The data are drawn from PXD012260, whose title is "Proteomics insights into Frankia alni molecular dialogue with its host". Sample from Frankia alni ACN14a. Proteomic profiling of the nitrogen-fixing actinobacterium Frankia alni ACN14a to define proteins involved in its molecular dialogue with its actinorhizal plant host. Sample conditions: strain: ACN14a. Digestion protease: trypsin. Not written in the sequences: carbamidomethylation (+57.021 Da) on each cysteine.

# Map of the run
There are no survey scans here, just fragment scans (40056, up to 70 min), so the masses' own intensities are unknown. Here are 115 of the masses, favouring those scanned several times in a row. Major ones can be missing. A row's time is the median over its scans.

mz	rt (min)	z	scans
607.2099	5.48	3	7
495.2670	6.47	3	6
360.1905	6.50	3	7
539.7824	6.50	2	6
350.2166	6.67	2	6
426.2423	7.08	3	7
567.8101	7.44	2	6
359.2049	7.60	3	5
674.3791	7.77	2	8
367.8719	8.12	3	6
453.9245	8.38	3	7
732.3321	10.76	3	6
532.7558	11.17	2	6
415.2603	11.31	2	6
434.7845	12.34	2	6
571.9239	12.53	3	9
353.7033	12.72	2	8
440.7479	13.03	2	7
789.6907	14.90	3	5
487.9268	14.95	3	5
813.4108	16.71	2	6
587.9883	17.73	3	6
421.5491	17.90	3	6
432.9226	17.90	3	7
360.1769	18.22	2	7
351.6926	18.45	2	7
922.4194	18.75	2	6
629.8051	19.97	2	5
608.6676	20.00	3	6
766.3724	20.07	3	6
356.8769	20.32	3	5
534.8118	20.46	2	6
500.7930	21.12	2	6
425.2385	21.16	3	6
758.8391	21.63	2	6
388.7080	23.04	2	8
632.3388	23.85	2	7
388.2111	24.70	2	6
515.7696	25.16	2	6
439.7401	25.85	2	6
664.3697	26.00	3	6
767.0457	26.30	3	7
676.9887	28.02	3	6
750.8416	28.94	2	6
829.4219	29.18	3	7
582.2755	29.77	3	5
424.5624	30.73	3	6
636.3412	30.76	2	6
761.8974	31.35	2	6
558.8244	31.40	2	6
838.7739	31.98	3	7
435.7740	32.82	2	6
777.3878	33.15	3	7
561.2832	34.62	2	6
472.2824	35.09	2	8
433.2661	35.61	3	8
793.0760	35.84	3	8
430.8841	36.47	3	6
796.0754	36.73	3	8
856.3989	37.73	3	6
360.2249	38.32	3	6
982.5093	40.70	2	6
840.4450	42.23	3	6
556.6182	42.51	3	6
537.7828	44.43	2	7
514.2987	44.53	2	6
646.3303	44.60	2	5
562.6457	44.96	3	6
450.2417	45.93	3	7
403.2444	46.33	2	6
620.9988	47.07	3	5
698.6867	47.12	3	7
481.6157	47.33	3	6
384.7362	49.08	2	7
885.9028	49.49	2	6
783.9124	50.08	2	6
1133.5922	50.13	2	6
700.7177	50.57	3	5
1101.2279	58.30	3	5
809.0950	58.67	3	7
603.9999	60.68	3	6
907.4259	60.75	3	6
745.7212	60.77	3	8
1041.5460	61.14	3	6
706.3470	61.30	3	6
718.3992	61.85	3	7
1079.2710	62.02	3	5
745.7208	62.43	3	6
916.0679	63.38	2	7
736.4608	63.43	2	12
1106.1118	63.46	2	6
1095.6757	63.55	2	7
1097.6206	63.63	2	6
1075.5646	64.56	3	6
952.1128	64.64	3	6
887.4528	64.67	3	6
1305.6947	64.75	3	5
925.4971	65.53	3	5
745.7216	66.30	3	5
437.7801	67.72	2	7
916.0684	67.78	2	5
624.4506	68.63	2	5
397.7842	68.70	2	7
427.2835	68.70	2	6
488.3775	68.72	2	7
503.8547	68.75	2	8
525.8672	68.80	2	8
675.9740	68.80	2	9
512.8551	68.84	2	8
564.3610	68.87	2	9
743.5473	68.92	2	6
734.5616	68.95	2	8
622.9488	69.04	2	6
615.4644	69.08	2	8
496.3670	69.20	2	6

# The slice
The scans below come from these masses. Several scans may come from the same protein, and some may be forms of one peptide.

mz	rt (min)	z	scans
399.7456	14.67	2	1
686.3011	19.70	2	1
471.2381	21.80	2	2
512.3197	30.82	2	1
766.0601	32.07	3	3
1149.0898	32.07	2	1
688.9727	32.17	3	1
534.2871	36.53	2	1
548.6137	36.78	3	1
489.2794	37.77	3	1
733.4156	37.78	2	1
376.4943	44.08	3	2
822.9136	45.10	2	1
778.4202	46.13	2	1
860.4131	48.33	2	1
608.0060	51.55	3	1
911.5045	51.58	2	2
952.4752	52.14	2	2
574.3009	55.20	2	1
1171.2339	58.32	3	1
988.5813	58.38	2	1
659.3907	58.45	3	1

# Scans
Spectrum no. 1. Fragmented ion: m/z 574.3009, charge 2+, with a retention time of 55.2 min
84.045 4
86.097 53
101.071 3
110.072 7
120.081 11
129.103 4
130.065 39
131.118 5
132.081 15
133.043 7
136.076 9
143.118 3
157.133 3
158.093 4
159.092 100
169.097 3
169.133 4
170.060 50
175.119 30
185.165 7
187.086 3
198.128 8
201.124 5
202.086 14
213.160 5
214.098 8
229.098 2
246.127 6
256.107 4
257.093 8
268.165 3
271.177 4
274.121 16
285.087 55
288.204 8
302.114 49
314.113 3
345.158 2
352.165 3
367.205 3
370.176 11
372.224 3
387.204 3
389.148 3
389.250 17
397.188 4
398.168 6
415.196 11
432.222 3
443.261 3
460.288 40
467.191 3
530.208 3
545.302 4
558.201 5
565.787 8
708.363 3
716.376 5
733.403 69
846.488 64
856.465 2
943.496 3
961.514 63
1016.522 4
Call: WDLCLATLR
How sure: almost certain
Close rivals: none found
Assigned peaks: Imm-L/I 86.097, Imm-C(cam) 133.043, y1-NH3 158.093, Imm-W 159.092, y1 175.119, y2-NH3 271.177, a2 274.121, y2 288.204, b2 302.114, int. CLA 345.158, y6(2+) 367.205, y3-NH3 372.224, a3 387.204, int. DLC 389.148, y3 389.250, b3-H2O 397.188, b3 415.196, y4-NH3 443.261, y4 460.288, p-NH3(2+) 565.787, y6-NH3 716.376, y6 733.403, y7 846.488, y8-H2O 943.496, y8 961.514

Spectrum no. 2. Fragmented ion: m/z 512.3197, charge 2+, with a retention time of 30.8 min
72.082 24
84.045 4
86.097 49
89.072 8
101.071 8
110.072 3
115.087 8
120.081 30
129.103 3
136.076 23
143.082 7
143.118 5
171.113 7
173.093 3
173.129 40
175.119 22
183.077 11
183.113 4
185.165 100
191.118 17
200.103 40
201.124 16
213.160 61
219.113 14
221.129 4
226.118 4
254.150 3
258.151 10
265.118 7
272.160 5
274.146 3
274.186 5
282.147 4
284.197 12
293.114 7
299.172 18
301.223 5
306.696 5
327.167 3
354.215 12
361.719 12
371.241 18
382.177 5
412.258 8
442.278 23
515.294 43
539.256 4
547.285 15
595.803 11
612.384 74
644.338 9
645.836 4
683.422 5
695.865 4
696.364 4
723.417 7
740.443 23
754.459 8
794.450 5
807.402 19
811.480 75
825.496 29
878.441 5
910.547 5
Call: LVAQVAAPVR
How sure: almost certain
Close rivals: none found
Assigned peaks: Imm-V 72.082, Imm-Q-NH3 84.045, Imm-L/I 86.097, Imm-Q 101.071, int. AA-CO 115.087, int. AA 143.082, int. VA-CO 143.118, int. VA 171.113, y1 175.119, a2 185.165, int. AQ 200.103, b2 213.160, y2 274.186, b3 284.197, int. VAQ 299.172, y6(2+) 306.696, y3-NH3 354.215, y3 371.241, b4 412.258, y4 442.278, y6 612.384, y7-NH3 723.417, y7 740.443, y8-NH3 794.450, y8 811.480, y9 910.547
Further peaks fit a co-eluting peptide: TVAAAPQLVR (2+, m/z 513.31): b2 201.124, b3 272.160, y6 683.422, y7 754.459, y8 825.496

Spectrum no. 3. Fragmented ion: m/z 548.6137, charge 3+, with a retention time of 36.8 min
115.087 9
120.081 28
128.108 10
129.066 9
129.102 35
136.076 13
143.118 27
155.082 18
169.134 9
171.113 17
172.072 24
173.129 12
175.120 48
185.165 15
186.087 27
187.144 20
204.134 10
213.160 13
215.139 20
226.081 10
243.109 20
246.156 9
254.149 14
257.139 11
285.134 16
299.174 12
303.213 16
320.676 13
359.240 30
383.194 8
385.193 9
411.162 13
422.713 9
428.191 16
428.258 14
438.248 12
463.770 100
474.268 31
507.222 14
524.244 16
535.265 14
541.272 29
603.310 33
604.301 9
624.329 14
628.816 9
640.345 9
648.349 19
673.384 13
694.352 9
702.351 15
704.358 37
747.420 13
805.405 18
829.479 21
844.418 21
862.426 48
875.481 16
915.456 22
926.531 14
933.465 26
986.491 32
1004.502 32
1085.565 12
Call: NGAGQIVAAGTTEDLAR
How sure: highly likely
Close rivals: none found
Assigned peaks: int. GA 129.066, int. VA-CO 143.118, int. VA 171.113, b2 172.072, y1 175.120, int. IV-CO 185.165, int. GQ 186.087, int. IV 213.160, b3-NH3 226.081, b3 243.109, y2 246.156, int. GQI 299.174, y3 359.240, b5-NH3 411.162, y8-H2O(2+) 422.713, b5 428.191, y4 474.268, b6-NH3 524.244, b6 541.272, y5 603.310, b7 640.345, b8-NH3 694.352, y6 704.358, y7 805.405, y8-H2O 844.418, y8 862.426, y9-H2O 915.456, y9 933.465, y10-H2O 986.491, y10 1004.502, y11-H2O 1085.565

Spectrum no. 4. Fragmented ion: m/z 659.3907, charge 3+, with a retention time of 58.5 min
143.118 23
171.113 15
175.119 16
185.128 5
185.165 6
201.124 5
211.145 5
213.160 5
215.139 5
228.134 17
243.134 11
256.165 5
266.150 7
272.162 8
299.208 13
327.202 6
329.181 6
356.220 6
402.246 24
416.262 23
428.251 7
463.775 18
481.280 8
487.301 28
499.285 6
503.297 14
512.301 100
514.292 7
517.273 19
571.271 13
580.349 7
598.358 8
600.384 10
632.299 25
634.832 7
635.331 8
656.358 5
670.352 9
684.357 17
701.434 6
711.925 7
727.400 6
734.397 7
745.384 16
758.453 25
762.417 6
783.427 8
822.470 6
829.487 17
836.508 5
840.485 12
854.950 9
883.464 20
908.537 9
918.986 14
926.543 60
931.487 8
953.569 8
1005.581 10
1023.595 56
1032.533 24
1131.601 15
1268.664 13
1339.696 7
Call: GLGVTAVIELPPAGTLAGIAR
How sure: almost certain
Close rivals: none found
Assigned peaks: a2 143.118, b2 171.113, y1 175.119, int. LA 185.128, int. VI-CO 185.165, int. VT 201.124, int. LP 211.145, int. VI 213.160, int. TL 215.139, b3 228.134, int. IE 243.134, int. PPA 266.150, int. VTA 272.162, a4 299.208, b4 327.202, int. GVTA 329.181, int. IEL 356.220, y4 416.262, b5 428.251, y10(2+) 463.775, b6-H2O 481.280, y5 487.301, b6 499.285, y11-H2O(2+) 503.297, y11(2+) 512.301, b7-H2O 580.349, b7 598.358, y6 600.384, y7 701.434, y8 758.453, b9-H2O 822.470, y9 829.487, b9 840.485, y10-H2O 908.537, y10 926.543, b10 953.569, y11-H2O 1005.581, y11 1023.595

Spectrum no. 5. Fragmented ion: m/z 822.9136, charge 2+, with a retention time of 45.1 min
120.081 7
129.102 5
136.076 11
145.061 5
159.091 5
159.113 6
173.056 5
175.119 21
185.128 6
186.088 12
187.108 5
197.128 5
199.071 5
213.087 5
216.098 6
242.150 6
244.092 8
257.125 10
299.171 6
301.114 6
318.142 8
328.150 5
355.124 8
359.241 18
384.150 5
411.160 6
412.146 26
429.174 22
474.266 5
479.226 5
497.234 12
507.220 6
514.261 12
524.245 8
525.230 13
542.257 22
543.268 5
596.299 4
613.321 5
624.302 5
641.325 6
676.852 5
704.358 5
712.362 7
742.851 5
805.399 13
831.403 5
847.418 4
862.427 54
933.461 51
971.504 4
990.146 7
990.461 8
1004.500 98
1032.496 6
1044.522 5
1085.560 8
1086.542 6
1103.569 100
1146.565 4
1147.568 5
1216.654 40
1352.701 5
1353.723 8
Compared with scan 3, this peptide measures about 0.99 Da heavier. Recurring here: scan 3's y1, y3, y4, y6, y7, y8, y9 and y10. Shifted by that mass: scan 3's b5 to 429.174, b6 to 542.257, b7 to 641.325.
Call: N[Deamidated]GAGQIVAAGTTEDLAR
How sure: highly likely
Close rivals: none found
Assigned peaks: a2 145.061, b2 173.056, y1 175.119, int. LA 185.128, int. GQ 186.088, a3 216.098, int. QI 242.150, b3 244.092, int. AGQ 257.125, int. GQI 299.171, b4 301.114, y3 359.241, b5-H2O 411.160, b5-NH3 412.146, b5 429.174, y4 474.266, a6 514.261, b6-H2O 524.245, b6-NH3 525.230, b6 542.257, b7-NH3 624.302, b7 641.325, y6 704.358, b8 712.362, y7 805.399, y8 862.427, y9 933.461, y10 1004.500, y11-H2O 1085.560, y11-NH3 1086.542, y11 1103.569, y12 1216.654

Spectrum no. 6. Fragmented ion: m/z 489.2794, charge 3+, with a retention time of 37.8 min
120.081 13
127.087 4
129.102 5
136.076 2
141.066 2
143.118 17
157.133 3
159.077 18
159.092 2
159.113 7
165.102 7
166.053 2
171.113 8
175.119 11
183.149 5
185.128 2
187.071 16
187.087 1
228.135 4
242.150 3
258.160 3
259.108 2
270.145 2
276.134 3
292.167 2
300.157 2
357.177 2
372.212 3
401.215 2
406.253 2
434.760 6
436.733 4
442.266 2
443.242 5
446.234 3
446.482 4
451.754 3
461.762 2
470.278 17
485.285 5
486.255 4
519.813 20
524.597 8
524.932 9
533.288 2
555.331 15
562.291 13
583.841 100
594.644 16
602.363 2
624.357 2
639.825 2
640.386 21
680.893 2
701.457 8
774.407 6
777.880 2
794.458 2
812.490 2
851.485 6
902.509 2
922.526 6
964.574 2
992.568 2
Call: DALGAVAGGIRPAAAR
How sure: almost certain
Close rivals: none found
Assigned peaks: int. LG-CO 143.118, int. AL-CO 157.133, a2 159.077, int. LG 171.113, y1 175.119, int. AL 185.128, b2 187.071, int. GAV 228.135, int. ALG 242.150, b3 300.157, b4 357.177, y8(2+) 406.253, y9(2+) 434.760, y10-NH3(2+) 461.762, y10(2+) 470.278, y5 485.285, y11(2+) 519.813, y12(2+) 555.331, y13(2+) 583.841, y6-NH3 624.357, y14(2+) 640.386, y8-NH3 794.458, y9-NH3 851.485, y10-NH3 922.526

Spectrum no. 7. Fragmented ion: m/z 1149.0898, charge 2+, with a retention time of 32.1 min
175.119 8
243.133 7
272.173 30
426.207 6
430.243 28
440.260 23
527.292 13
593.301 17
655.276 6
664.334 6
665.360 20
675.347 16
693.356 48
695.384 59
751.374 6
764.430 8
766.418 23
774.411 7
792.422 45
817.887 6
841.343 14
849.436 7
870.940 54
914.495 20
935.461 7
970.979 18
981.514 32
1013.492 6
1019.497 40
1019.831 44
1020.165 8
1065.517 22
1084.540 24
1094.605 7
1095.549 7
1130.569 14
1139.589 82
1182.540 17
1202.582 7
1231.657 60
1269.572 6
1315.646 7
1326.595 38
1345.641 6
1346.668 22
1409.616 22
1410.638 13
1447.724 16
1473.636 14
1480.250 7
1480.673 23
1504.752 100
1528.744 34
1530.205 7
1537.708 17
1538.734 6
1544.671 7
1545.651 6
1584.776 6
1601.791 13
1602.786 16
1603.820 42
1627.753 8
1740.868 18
Call: ELIAEHVGTDHLSQAPASPAPR with an M+1 precursor
How sure: almost certain
Close rivals: none found
Assigned peaks: y1 175.119, b2 243.133, y2 272.173, y4 440.260, y5 527.292, a6 665.360, b6-H2O 675.347, b6 693.356, y7 695.384, a7 764.430, y8 766.418, b7-H2O 774.411, b7 792.422, b8 849.436, y17(2+) 870.940, y18(2+) 935.461, y19(2+) 970.979, y10 981.514, b10 1065.517, y11 1094.605, p-H2O(2+) 1139.589, b11 1202.582, y12 1231.657, b12 1315.646, y13 1346.668, y14 1447.724, y15 1504.752, b15-NH3 1584.776, b15 1601.791, b15 13C 1602.786, y16 1603.820, y17 1740.868

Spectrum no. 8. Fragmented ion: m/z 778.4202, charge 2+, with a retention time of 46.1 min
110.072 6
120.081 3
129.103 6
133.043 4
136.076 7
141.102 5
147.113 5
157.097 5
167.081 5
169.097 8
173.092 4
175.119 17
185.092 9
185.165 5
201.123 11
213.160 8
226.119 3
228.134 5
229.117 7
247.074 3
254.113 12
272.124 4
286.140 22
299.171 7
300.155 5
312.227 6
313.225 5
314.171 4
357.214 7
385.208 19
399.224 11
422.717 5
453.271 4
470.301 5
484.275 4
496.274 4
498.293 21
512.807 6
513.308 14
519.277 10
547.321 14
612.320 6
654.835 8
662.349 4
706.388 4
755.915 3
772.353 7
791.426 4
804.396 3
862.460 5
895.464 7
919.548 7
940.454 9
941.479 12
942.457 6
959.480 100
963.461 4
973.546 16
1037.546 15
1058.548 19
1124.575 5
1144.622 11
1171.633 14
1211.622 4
Call: ADVVLVPAEDGTITR
How sure: almost certain
Close rivals: none found
Assigned peaks: int. PA-CO 141.102, int. PA 169.097, y1 175.119, int. VL-CO 185.165, int. VL 213.160, b3 286.140, int. VVL 312.227, int. DVV 314.171, a4 357.214, b4 385.208, a5 470.301, b5 498.293, y5 547.321, y6 662.349, y9-NH3 942.457, y9 959.480, y10 1058.548, y11 1171.633

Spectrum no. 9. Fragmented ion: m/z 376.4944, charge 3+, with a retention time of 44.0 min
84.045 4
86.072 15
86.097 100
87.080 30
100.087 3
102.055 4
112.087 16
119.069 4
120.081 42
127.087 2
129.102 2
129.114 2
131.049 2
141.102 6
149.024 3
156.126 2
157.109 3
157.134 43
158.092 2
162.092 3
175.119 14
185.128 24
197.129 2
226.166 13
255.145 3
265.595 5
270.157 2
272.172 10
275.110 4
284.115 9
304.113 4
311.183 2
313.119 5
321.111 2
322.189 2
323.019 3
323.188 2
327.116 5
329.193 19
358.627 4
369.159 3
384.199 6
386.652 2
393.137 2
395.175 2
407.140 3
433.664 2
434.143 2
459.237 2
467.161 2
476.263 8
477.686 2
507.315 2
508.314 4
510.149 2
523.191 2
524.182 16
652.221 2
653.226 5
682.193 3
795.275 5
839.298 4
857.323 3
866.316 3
Call: no peptide assigned

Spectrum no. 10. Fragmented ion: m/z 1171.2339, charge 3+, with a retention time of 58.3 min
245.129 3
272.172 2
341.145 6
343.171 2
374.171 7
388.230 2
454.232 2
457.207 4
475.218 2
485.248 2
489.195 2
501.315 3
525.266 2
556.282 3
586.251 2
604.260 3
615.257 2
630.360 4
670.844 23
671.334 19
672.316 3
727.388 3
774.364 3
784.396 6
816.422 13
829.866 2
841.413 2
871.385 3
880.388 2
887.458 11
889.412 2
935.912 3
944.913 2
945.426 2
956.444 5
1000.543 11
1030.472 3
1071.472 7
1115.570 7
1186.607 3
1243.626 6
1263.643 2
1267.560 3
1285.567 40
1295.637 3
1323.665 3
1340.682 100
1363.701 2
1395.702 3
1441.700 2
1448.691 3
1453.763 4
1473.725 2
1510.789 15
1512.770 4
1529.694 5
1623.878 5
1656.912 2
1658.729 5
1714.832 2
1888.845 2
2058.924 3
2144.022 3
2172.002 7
Call: RADAAADLGDDVDPFETELGLPGADLAGEELNVR
How sure: almost certain
Close rivals: none found
Assigned peaks: int. PF 245.129, int. PGAD 341.145, b3 343.171, int. PFE 374.171, y3 388.230, int. PGADL 454.232, int. PFET 475.218, b5 485.248, int. DPFE 489.195, y4 501.315, int. PGADLA 525.266, b6 556.282, int. PFETE 604.260, y5 630.360, y13(2+) 670.844, y14(2+) 727.388, b8 784.396, y7 816.422, b16(2+) 829.866, b9 841.413, b17-H2O(2+) 871.385, b17(2+) 880.388, y8 887.458, b18-H2O(2+) 935.912, b18(2+) 944.913, b10 956.444, y9 1000.543, b11 1071.472, y10 1115.570, y11 1186.607, y12 1243.626, b13-H2O 1267.560, b13 1285.567, y13-NH3 1323.665, y13 1340.682, y14 1453.763, y15 1510.789, b15 1529.694, y16 1623.878, b16 1658.729, b20 2058.924, a21 2144.022, b21 2172.002

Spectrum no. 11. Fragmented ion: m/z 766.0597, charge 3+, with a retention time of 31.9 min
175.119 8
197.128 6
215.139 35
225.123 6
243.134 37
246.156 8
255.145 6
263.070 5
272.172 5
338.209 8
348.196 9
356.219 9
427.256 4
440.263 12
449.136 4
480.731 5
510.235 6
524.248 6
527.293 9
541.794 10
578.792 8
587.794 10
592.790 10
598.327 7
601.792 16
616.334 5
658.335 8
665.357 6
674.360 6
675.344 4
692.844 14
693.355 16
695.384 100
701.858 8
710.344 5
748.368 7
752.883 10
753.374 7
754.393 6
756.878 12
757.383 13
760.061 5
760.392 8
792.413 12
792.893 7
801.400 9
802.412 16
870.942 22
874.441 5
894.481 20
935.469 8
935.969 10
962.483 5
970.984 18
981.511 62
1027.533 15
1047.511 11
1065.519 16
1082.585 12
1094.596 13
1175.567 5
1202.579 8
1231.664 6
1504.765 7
Call: ELIAEHVGTDHLSQAPASPAPR
How sure: almost certain
Close rivals: none found
Assigned peaks: y1 175.119, a2 215.139, b2-H2O 225.123, b2 243.134, y2-NH3 255.145, y2 272.172, b3-H2O 338.209, y7(2+) 348.196, b3 356.219, b4 427.256, y4 440.263, y5 527.293, b11-H2O(2+) 592.790, y6 598.327, b11(2+) 601.792, y12(2+) 616.334, b12(2+) 658.335, a6 665.357, b6-H2O 675.344, b13-H2O(2+) 692.844, b6 693.355, y7 695.384, b13(2+) 701.858, y15(2+) 752.883, b14-H2O(2+) 756.878, b14-H2O(2+) 13C 757.383, p-H2O(3+) 760.061, p-NH3(3+) 760.392, b15-NH3(2+) 792.893, b15(2+) 801.400, y16(2+) 802.412, y17(2+) 870.942, y9 894.481, y18(2+) 935.469, y18(2+) 13C 935.969, y19-NH3(2+) 962.483, y19(2+) 970.984, y10 981.511, y20(2+) 1027.533, b10-H2O 1047.511, b10 1065.519, y11 1094.596, b11 1202.579, y12 1231.664, y15 1504.765

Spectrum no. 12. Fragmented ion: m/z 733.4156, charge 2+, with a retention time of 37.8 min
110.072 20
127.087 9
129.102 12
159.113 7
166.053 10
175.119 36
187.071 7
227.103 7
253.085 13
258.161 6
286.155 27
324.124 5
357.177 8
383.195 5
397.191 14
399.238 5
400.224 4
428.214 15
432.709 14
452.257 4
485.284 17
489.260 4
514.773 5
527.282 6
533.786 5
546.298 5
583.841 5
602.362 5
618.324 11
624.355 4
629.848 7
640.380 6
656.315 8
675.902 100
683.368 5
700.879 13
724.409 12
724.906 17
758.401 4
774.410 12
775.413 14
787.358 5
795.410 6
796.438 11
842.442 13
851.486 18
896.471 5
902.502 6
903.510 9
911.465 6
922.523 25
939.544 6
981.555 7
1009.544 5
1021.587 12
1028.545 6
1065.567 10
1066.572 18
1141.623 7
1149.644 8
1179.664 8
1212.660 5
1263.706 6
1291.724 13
The same neutral mass as scan 6, at another charge and at about the same time. Shared peaks include that scan's b2, b4, y1, y5, y13(2+) and y14(2+).
Call: DALGAVAGGIRPAAAR
How sure: almost certain
Close rivals: none found
Assigned peaks: y1 175.119, b2 187.071, b4 357.177, b5 428.214, y5 485.284, b6 527.282, y13(2+) 583.841, y6-NH3 624.355, y14(2+) 640.380, y15(2+) 675.902, p-H2O(2+) 724.409, p-NH3(2+) 724.906, y9-NH3 851.486, y10-NH3 922.523, y10 939.544, b11 981.555, y11-NH3 1021.587, b13 1149.644, b15 1291.724
Further peaks fit a co-eluting peptide: VWIYKGDIVQSR (2+, m/z 732.40): b2 286.155, b3 399.238, y5 602.362, y7 774.410, y8 902.502, y9 1065.567

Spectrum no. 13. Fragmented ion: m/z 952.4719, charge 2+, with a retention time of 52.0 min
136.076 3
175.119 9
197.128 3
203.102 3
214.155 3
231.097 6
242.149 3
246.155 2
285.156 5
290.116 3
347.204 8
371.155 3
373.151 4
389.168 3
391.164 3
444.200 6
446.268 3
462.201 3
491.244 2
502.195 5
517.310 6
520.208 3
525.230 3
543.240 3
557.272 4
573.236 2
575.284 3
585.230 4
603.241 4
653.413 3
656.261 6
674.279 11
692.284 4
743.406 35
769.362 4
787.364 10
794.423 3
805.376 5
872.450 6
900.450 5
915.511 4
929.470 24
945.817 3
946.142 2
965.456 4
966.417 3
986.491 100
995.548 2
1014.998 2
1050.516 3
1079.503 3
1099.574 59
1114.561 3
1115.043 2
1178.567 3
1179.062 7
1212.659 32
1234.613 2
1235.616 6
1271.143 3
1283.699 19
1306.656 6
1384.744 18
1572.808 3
Call: TETGMTALLGGEPEAVTAR
How sure: almost certain
Close rivals: none found
Assigned peaks: y1 175.119, a2 203.102, b2 231.097, y2 246.155, int. TGM 290.116, y3 347.204, b4-H2O 371.155, b4 389.168, int. TGMT 391.164, y4 446.268, b5-H2O 502.195, y5 517.310, b5 520.208, b6-H2O 603.241, b7-H2O 674.279, y7 743.406, b8-H2O 787.364, b8 805.376, y8 872.450, b9-H2O 900.450, y9 929.470, y10 986.491, y11 1099.574, y12 1212.659, y13 1283.699, y14 1384.744, y16 1572.808

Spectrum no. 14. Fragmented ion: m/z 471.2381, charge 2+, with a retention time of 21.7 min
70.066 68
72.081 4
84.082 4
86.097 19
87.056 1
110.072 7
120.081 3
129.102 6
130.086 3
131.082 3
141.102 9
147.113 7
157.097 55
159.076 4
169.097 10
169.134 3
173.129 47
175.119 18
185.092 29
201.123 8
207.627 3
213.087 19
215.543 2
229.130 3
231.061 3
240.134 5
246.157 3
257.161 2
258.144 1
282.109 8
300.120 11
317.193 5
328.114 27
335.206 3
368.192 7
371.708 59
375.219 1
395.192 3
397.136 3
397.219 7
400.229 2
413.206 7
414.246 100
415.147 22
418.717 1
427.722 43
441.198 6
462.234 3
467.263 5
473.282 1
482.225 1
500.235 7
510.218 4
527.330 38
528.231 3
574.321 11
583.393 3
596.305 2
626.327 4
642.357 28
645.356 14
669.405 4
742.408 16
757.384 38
Call: SPDDLPAAR
How sure: almost certain
Close rivals: none found
Assigned peaks: Imm-P 70.066, Imm-L/I 86.097, int. PA-CO 141.102, a2 157.097, int. PA 169.097, y1 175.119, b2 185.092, y4(2+) 207.627, int. PD 213.087, y2-NH3 229.130, int. DD 231.061, int. PAA 240.134, y2 246.157, b3-H2O 282.109, b3 300.120, y3 317.193, int. PDD 328.114, b4-H2O 397.136, y4-NH3 397.219, y4 414.246, b4 415.147, y8-H2O(2+) 418.717, y8(2+) 427.722, int. PDDL 441.198, p-H2O(2+) 462.234, a5 500.235, b5-H2O 510.218, y5 527.330, b5 528.231, y6 642.357, y7 757.384

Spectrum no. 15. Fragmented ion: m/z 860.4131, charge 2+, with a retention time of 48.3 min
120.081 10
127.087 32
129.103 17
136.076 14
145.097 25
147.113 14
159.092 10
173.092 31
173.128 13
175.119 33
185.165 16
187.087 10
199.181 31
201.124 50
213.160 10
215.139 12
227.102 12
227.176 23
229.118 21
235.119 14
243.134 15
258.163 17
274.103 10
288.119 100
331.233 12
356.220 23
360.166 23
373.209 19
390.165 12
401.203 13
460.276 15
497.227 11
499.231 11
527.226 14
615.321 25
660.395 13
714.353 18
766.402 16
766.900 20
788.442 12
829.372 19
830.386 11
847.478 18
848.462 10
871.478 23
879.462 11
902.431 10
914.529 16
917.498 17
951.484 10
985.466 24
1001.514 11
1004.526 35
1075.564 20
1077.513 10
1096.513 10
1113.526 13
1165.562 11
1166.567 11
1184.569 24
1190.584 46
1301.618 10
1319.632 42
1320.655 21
Call: TADIEDASEQSLEALK
How sure: highly likely
Close rivals: none found
Assigned peaks: y1-H2O 129.103, a2 145.097, y1 147.113, b2 173.092, int. DAS 274.103, b3 288.119, y3 331.233, a4 373.209, b4 401.203, y4 460.276, y6 660.395, y8 917.498, y9 1004.526, y10 1075.564, y11 1190.584, y12-H2O 1301.618, y12 1319.632

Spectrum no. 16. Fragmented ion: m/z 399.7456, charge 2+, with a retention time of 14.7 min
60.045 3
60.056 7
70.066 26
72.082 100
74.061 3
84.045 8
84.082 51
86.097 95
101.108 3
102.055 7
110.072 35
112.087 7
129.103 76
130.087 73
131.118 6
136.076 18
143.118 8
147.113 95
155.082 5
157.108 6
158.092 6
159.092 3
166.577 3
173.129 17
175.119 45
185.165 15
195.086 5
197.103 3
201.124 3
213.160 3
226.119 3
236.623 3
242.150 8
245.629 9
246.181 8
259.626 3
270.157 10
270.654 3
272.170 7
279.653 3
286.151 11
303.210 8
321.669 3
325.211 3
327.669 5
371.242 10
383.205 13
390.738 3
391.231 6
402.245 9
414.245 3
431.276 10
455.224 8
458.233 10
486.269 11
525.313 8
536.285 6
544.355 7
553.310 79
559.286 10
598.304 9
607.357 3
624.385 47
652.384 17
Call: RELPGVK
How sure: more likely than not
Close rivals: none found
Assigned peaks: Imm-P 70.066, Imm-V 72.082, Imm-E-H2O 84.045, Imm-K-NH3 84.082, Imm-L/I 86.097, Imm-K 101.108, Imm-E 102.055, Imm-R-NH3 112.087, y1-H2O 129.103, y1-NH3 130.087, y1 147.113, int. PG 155.082, y2 246.181, b2 286.151, a3 371.242, p-H2O(2+) 390.738, p-NH3(2+) 391.231, a5 525.313, b5-NH3 536.285, b5 553.310, a6 624.385, b6 652.384

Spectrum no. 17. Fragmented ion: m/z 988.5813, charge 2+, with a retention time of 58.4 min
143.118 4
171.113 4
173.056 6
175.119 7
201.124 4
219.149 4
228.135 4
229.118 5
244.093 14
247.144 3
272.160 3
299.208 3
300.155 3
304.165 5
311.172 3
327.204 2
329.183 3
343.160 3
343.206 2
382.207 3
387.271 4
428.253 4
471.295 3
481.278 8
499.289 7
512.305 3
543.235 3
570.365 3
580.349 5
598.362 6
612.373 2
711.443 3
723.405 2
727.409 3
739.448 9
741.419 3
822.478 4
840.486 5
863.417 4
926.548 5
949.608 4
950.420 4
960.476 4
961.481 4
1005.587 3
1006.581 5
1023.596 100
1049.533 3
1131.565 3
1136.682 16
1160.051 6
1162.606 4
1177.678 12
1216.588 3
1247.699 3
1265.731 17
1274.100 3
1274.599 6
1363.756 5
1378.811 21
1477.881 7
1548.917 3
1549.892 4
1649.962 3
The same neutral mass as scan 4, in a different charge state and at about the same time. Shared peaks include scan 4's b5, b6, b7, b9, y1, y10, y11 and y11(2+).
Call: GLGVTAVIELPPAGTLAGIAR
How sure: almost certain
Close rivals: none found
Assigned peaks: a2 143.118, b2 171.113, y1 175.119, int. VT 201.124, b3 228.135, int. VTA 272.160, a4 299.208, b4 327.204, int. GVTA 329.183, b5 428.253, a6 471.295, b6-H2O 481.278, b6 499.289, y11(2+) 512.305, a7 570.365, b7-H2O 580.349, b7 598.362, b8 711.443, y15(2+) 739.448, y8-NH3 741.419, b9-H2O 822.478, b9 840.486, y10 926.548, y11-H2O 1005.587, y11-NH3 1006.581, y11 1023.596, y12 1136.682, y13-H2O 1247.699, y13 1265.731, y14 1378.811, y15 1477.881, y16 1548.917, y17 1649.962

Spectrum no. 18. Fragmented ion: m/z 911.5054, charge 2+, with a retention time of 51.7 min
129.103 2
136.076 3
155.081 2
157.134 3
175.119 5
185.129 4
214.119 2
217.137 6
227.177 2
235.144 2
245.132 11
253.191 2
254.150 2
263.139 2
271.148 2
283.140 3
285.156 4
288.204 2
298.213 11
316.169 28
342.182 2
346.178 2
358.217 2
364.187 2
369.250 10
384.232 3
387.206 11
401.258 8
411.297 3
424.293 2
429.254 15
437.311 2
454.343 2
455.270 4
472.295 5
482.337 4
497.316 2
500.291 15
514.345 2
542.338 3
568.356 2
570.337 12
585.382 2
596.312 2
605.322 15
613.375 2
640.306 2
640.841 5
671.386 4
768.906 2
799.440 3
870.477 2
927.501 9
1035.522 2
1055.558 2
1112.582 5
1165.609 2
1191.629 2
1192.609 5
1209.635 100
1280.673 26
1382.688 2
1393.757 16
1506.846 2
Call: MLAILAPGQGAQTPGQLR
How sure: almost certain
Close rivals: none found
Assigned peaks: int. PG 155.081, int. LA-CO 157.134, y1 175.119, int. LA 185.129, a2 217.137, int. IL 227.177, b2 245.132, int. PGQ 283.140, y2 288.204, int. LAI 298.213, b3 316.169, int. AILA 369.250, a4 401.258, int. LAIL 411.297, b4 429.254, y4-H2O 455.270, a5 514.345, b5 542.338, y5 570.337, a6 585.382, y12-H2O(2+) 596.312, y12(2+) 605.322, b6 613.375, y13(2+) 640.841, y6 671.386, y7 799.440, y8 870.477, y9 927.501, y10 1055.558, y11 1112.582, y12-H2O 1191.629, y12-NH3 1192.609, y12 1209.635, y13 1280.673, y14 1393.757, y15 1506.846

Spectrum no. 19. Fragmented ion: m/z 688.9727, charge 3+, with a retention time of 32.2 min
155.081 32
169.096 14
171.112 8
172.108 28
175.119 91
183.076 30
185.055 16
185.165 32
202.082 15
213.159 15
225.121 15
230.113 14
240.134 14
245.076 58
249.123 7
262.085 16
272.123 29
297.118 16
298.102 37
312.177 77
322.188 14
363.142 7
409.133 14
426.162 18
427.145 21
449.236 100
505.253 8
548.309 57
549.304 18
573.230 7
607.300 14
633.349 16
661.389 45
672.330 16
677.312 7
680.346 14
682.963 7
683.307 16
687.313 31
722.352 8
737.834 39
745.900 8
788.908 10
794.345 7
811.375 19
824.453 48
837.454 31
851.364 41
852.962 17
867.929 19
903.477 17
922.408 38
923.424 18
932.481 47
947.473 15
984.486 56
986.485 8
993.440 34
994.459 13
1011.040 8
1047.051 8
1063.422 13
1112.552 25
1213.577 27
Call: QADEFTCTQCYLVHHR
How sure: almost certain
Close rivals: none found
Assigned peaks: a2 172.108, y1 175.119, b2-NH3 183.076, int. LV-CO 185.165, int. LV 213.159, y3(2+) 225.121, int. TQ 230.113, int. DE 245.076, int. FT 249.123, int. TC 262.085, b3-H2O 297.118, b3-NH3 298.102, y2 312.177, b4-H2O 426.162, b4-NH3 427.145, y3 449.236, y4 548.309, b5-H2O 573.230, y9(2+) 607.300, y5 661.389, p-H2O(3+) 682.963, p-NH3(3+) 683.307, y10(2+) 687.313, y11(2+) 737.834, y12(2+) 811.375, y6 824.453, y7 984.486, b9-H2O 1063.422, y8 1112.552, y9 1213.577

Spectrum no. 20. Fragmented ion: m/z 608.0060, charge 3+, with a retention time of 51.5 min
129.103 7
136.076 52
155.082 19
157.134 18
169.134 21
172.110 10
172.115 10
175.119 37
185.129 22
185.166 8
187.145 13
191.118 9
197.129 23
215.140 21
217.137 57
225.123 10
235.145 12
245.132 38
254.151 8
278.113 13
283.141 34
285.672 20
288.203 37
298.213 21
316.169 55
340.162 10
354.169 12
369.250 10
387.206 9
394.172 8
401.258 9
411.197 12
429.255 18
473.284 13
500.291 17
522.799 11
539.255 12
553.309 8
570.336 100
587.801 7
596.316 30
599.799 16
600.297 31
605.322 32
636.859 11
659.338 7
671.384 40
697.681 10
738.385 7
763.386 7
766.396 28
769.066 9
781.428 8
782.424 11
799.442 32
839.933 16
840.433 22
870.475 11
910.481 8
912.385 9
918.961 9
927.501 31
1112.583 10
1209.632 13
Same neutral mass as scan 18, at another charge and at about the same time. The peaks in common include scan 18's y5, y6, y7, y8, y9, y11, y12 and y12(2+).
Call: MLAILAPGQGAQTPGQLR
How sure: almost certain
Close rivals: none found
Assigned peaks: int. PG 155.082, int. LA-CO 157.134, y1 175.119, int. LA 185.129, a2 217.137, b2 245.132, int. PGQ 283.141, y5(2+) 285.672, y2 288.203, int. LAI 298.213, b3 316.169, int. PGQG 340.162, int. AILA 369.250, a4 401.258, int. PGQGA 411.197, b4 429.255, y4 473.284, int. PGQGAQ 539.255, y5-NH3 553.309, y5 570.336, y12-H2O(2+) 596.316, y12(2+) 605.322, y6 671.384, y7-H2O 781.428, y7-NH3 782.424, y7 799.442, y8 870.475, y9-NH3 910.481, y9 927.501, y11 1112.583, y12 1209.632

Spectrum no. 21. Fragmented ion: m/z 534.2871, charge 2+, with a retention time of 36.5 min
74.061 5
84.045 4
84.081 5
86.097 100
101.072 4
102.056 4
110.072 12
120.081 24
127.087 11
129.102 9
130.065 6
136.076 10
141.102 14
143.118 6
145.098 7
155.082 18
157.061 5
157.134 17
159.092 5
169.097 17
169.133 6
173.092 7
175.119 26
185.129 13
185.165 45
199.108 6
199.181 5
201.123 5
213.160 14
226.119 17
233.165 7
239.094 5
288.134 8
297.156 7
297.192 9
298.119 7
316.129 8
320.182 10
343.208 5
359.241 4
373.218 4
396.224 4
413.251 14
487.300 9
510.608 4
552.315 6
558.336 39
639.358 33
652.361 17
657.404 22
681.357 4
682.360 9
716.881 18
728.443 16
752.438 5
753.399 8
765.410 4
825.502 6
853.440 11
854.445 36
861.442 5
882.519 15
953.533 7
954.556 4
Call: EWLPAQPAR
How sure: highly likely
Close rivals: none found
Assigned peaks: Imm-E-H2O 84.045, Imm-L/I 86.097, Imm-Q 101.072, a1 102.056, Imm-W 159.092, y1 175.119, a2 288.134, int. PAQ 297.156, b2-H2O 298.119, b2 316.129, y6(2+) 320.182, y3 343.208, y6 639.358, y7 752.438
Further peaks fit a co-eluting peptide: LAGPAVAQALR (2+, m/z 533.82): b2 185.129, y3 359.241, y4 487.300, y5 558.336, y6 657.404, y7 728.443, y9 882.519

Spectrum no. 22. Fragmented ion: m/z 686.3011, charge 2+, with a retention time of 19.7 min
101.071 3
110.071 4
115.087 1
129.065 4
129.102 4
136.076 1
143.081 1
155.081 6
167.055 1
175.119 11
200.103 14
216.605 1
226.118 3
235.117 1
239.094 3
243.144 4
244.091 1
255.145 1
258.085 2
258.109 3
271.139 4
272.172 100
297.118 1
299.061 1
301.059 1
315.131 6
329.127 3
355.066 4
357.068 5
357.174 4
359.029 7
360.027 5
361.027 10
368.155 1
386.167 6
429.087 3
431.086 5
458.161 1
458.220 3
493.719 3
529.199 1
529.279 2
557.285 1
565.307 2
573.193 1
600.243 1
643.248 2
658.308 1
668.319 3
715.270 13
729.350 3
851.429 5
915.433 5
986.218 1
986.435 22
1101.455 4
Call: AGAADPCAEAADPR
How sure: almost certain
Close rivals: none found
Assigned peaks: a2 101.071, int. AA-CO 115.087, b2 129.065, int. AA 143.081, y1 175.119, b3 200.103, a4 243.144, y2-NH3 255.145, int. AAD 258.109, b4 271.139, y2 272.172, int. GAAD 315.131, int. PCA 329.127, b5-H2O 368.155, b5 386.167, y9(2+) 493.719, y5 529.279, int. PCAEAA 600.243, b7 643.248, y6 658.308, y7 729.350, y9 986.435, y10 1101.455

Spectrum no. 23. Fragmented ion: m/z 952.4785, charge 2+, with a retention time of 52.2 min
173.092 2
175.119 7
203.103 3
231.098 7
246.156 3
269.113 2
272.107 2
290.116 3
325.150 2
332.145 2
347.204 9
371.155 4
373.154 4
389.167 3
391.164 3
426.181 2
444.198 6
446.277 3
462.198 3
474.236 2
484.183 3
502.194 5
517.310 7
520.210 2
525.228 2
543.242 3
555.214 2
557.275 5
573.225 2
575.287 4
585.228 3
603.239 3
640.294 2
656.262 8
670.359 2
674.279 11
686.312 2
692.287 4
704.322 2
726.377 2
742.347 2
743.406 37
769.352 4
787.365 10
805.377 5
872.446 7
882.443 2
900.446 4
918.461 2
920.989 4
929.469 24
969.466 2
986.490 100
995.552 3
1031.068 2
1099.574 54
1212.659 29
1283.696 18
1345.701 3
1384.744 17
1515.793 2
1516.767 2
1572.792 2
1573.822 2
Same precursor as scan 13 and at about the same time. The peaks in common include that scan's y8, y9, y10, y11, y12, y13, y14 and y16.
Call: TETGMTALLGGEPEAVTAR
How sure: almost certain
Close rivals: none found
Assigned peaks: int. TA 173.092, y1 175.119, a2 203.103, b2 231.098, y2 246.156, int. TGM-H2O 272.107, int. TGM 290.116, b3 332.145, y3 347.204, b4-H2O 371.155, b4 389.167, int. TGMT 391.164, y4 446.277, b5-H2O 502.194, y5 517.310, b5 520.210, b6-H2O 603.239, b7-H2O 674.279, b7 692.287, y7-NH3 726.377, y7 743.406, b8-H2O 787.365, b8 805.377, y8 872.446, b9-H2O 900.446, b9 918.461, y9 929.469, y10-NH3 969.466, y10 986.490, y11 1099.574, y12 1212.659, y13 1283.696, y14 1384.744, y15 1515.793, y16 1572.792

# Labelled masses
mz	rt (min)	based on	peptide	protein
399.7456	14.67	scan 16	RELPGVK (uncertain)	[acyl-carrier-protein] S-malonyltransferase (Q0RE14), if the peptide is right
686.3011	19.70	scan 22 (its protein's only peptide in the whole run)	AGAADPCAEAADPR	hemE (rests on one peptide)
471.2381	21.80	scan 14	SPDDLPAAR	[acyl-carrier-protein] S-malonyltransferase (Q0RE14)
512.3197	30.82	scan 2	LVAQVAAPVR	[acyl-carrier-protein] S-malonyltransferase (Q0RE14)
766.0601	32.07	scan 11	ELIAEHVGTDHLSQAPASPAPR	[acyl-carrier-protein] S-malonyltransferase (Q0RE14)
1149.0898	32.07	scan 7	ELIAEHVGTDHLSQAPASPAPR with an M+1 precursor	[acyl-carrier-protein] S-malonyltransferase (Q0RE14)
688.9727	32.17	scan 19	QADEFTCTQCYLVHHR	dUTPase (Q0RNW5)
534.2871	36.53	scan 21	EWLPAQPAR	Methyltransferase type 11 domain-containing protein (Q0RD37)
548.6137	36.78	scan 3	NGAGQIVAAGTTEDLAR	[acyl-carrier-protein] S-malonyltransferase (Q0RE14)
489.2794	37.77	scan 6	DALGAVAGGIRPAAAR	[acyl-carrier-protein] S-malonyltransferase (Q0RE14)
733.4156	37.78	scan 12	DALGAVAGGIRPAAAR	[acyl-carrier-protein] S-malonyltransferase (Q0RE14)
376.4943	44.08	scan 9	unlabelled	-
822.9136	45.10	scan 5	N[Deamidated]GAGQIVAAGTTEDLAR	[acyl-carrier-protein] S-malonyltransferase (Q0RE14)
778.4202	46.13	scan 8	ADVVLVPAEDGTITR	Methyltransferase type 11 domain-containing protein (Q0RD37)
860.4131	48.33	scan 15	TADIEDASEQSLEALK	dUTPase (Q0RNW5)
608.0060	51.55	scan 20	MLAILAPGQGAQTPGQLR	[acyl-carrier-protein] S-malonyltransferase (Q0RE14)
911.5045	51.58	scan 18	MLAILAPGQGAQTPGQLR	[acyl-carrier-protein] S-malonyltransferase (Q0RE14)
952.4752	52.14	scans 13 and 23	TETGMTALLGGEPEAVTAR	[acyl-carrier-protein] S-malonyltransferase (Q0RE14)
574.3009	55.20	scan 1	WDLCLATLR	[acyl-carrier-protein] S-malonyltransferase (Q0RE14)
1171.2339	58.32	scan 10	RADAAADLGDDVDPFETELGLPGADLAGEELNVR	dUTPase (Q0RNW5)
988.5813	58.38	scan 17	GLGVTAVIELPPAGTLAGIAR	[acyl-carrier-protein] S-malonyltransferase (Q0RE14)
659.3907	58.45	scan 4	GLGVTAVIELPPAGTLAGIAR	[acyl-carrier-protein] S-malonyltransferase (Q0RE14)

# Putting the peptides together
- Scans 1, 2, 3, 4, 5, 6, 7, 11, 12, 13, 14, 17, 18, 20 and 23: 9 peptides of [acyl-carrier-protein] S-malonyltransferase (FRAAL5668, Q0RE14). These scans cover residues 1-18, 129-147, 159-175, 205-220, 242-281 and 294-324 of its 341 residues. Scan 16 may belong here too.
- Scans 8 and 21: 2 peptides of Methyltransferase type 11 domain-containing protein (FRAAL6012, Q0RD37). These scans cover residues 45-53 and 174-188 of its 262 residues.
- Scans 10, 15 and 19: 3 peptides of dUTPase (FRAAL2122, Q0RNW5). These scans cover residues 10-25, 28-61 and 66-81 of its 97 residues.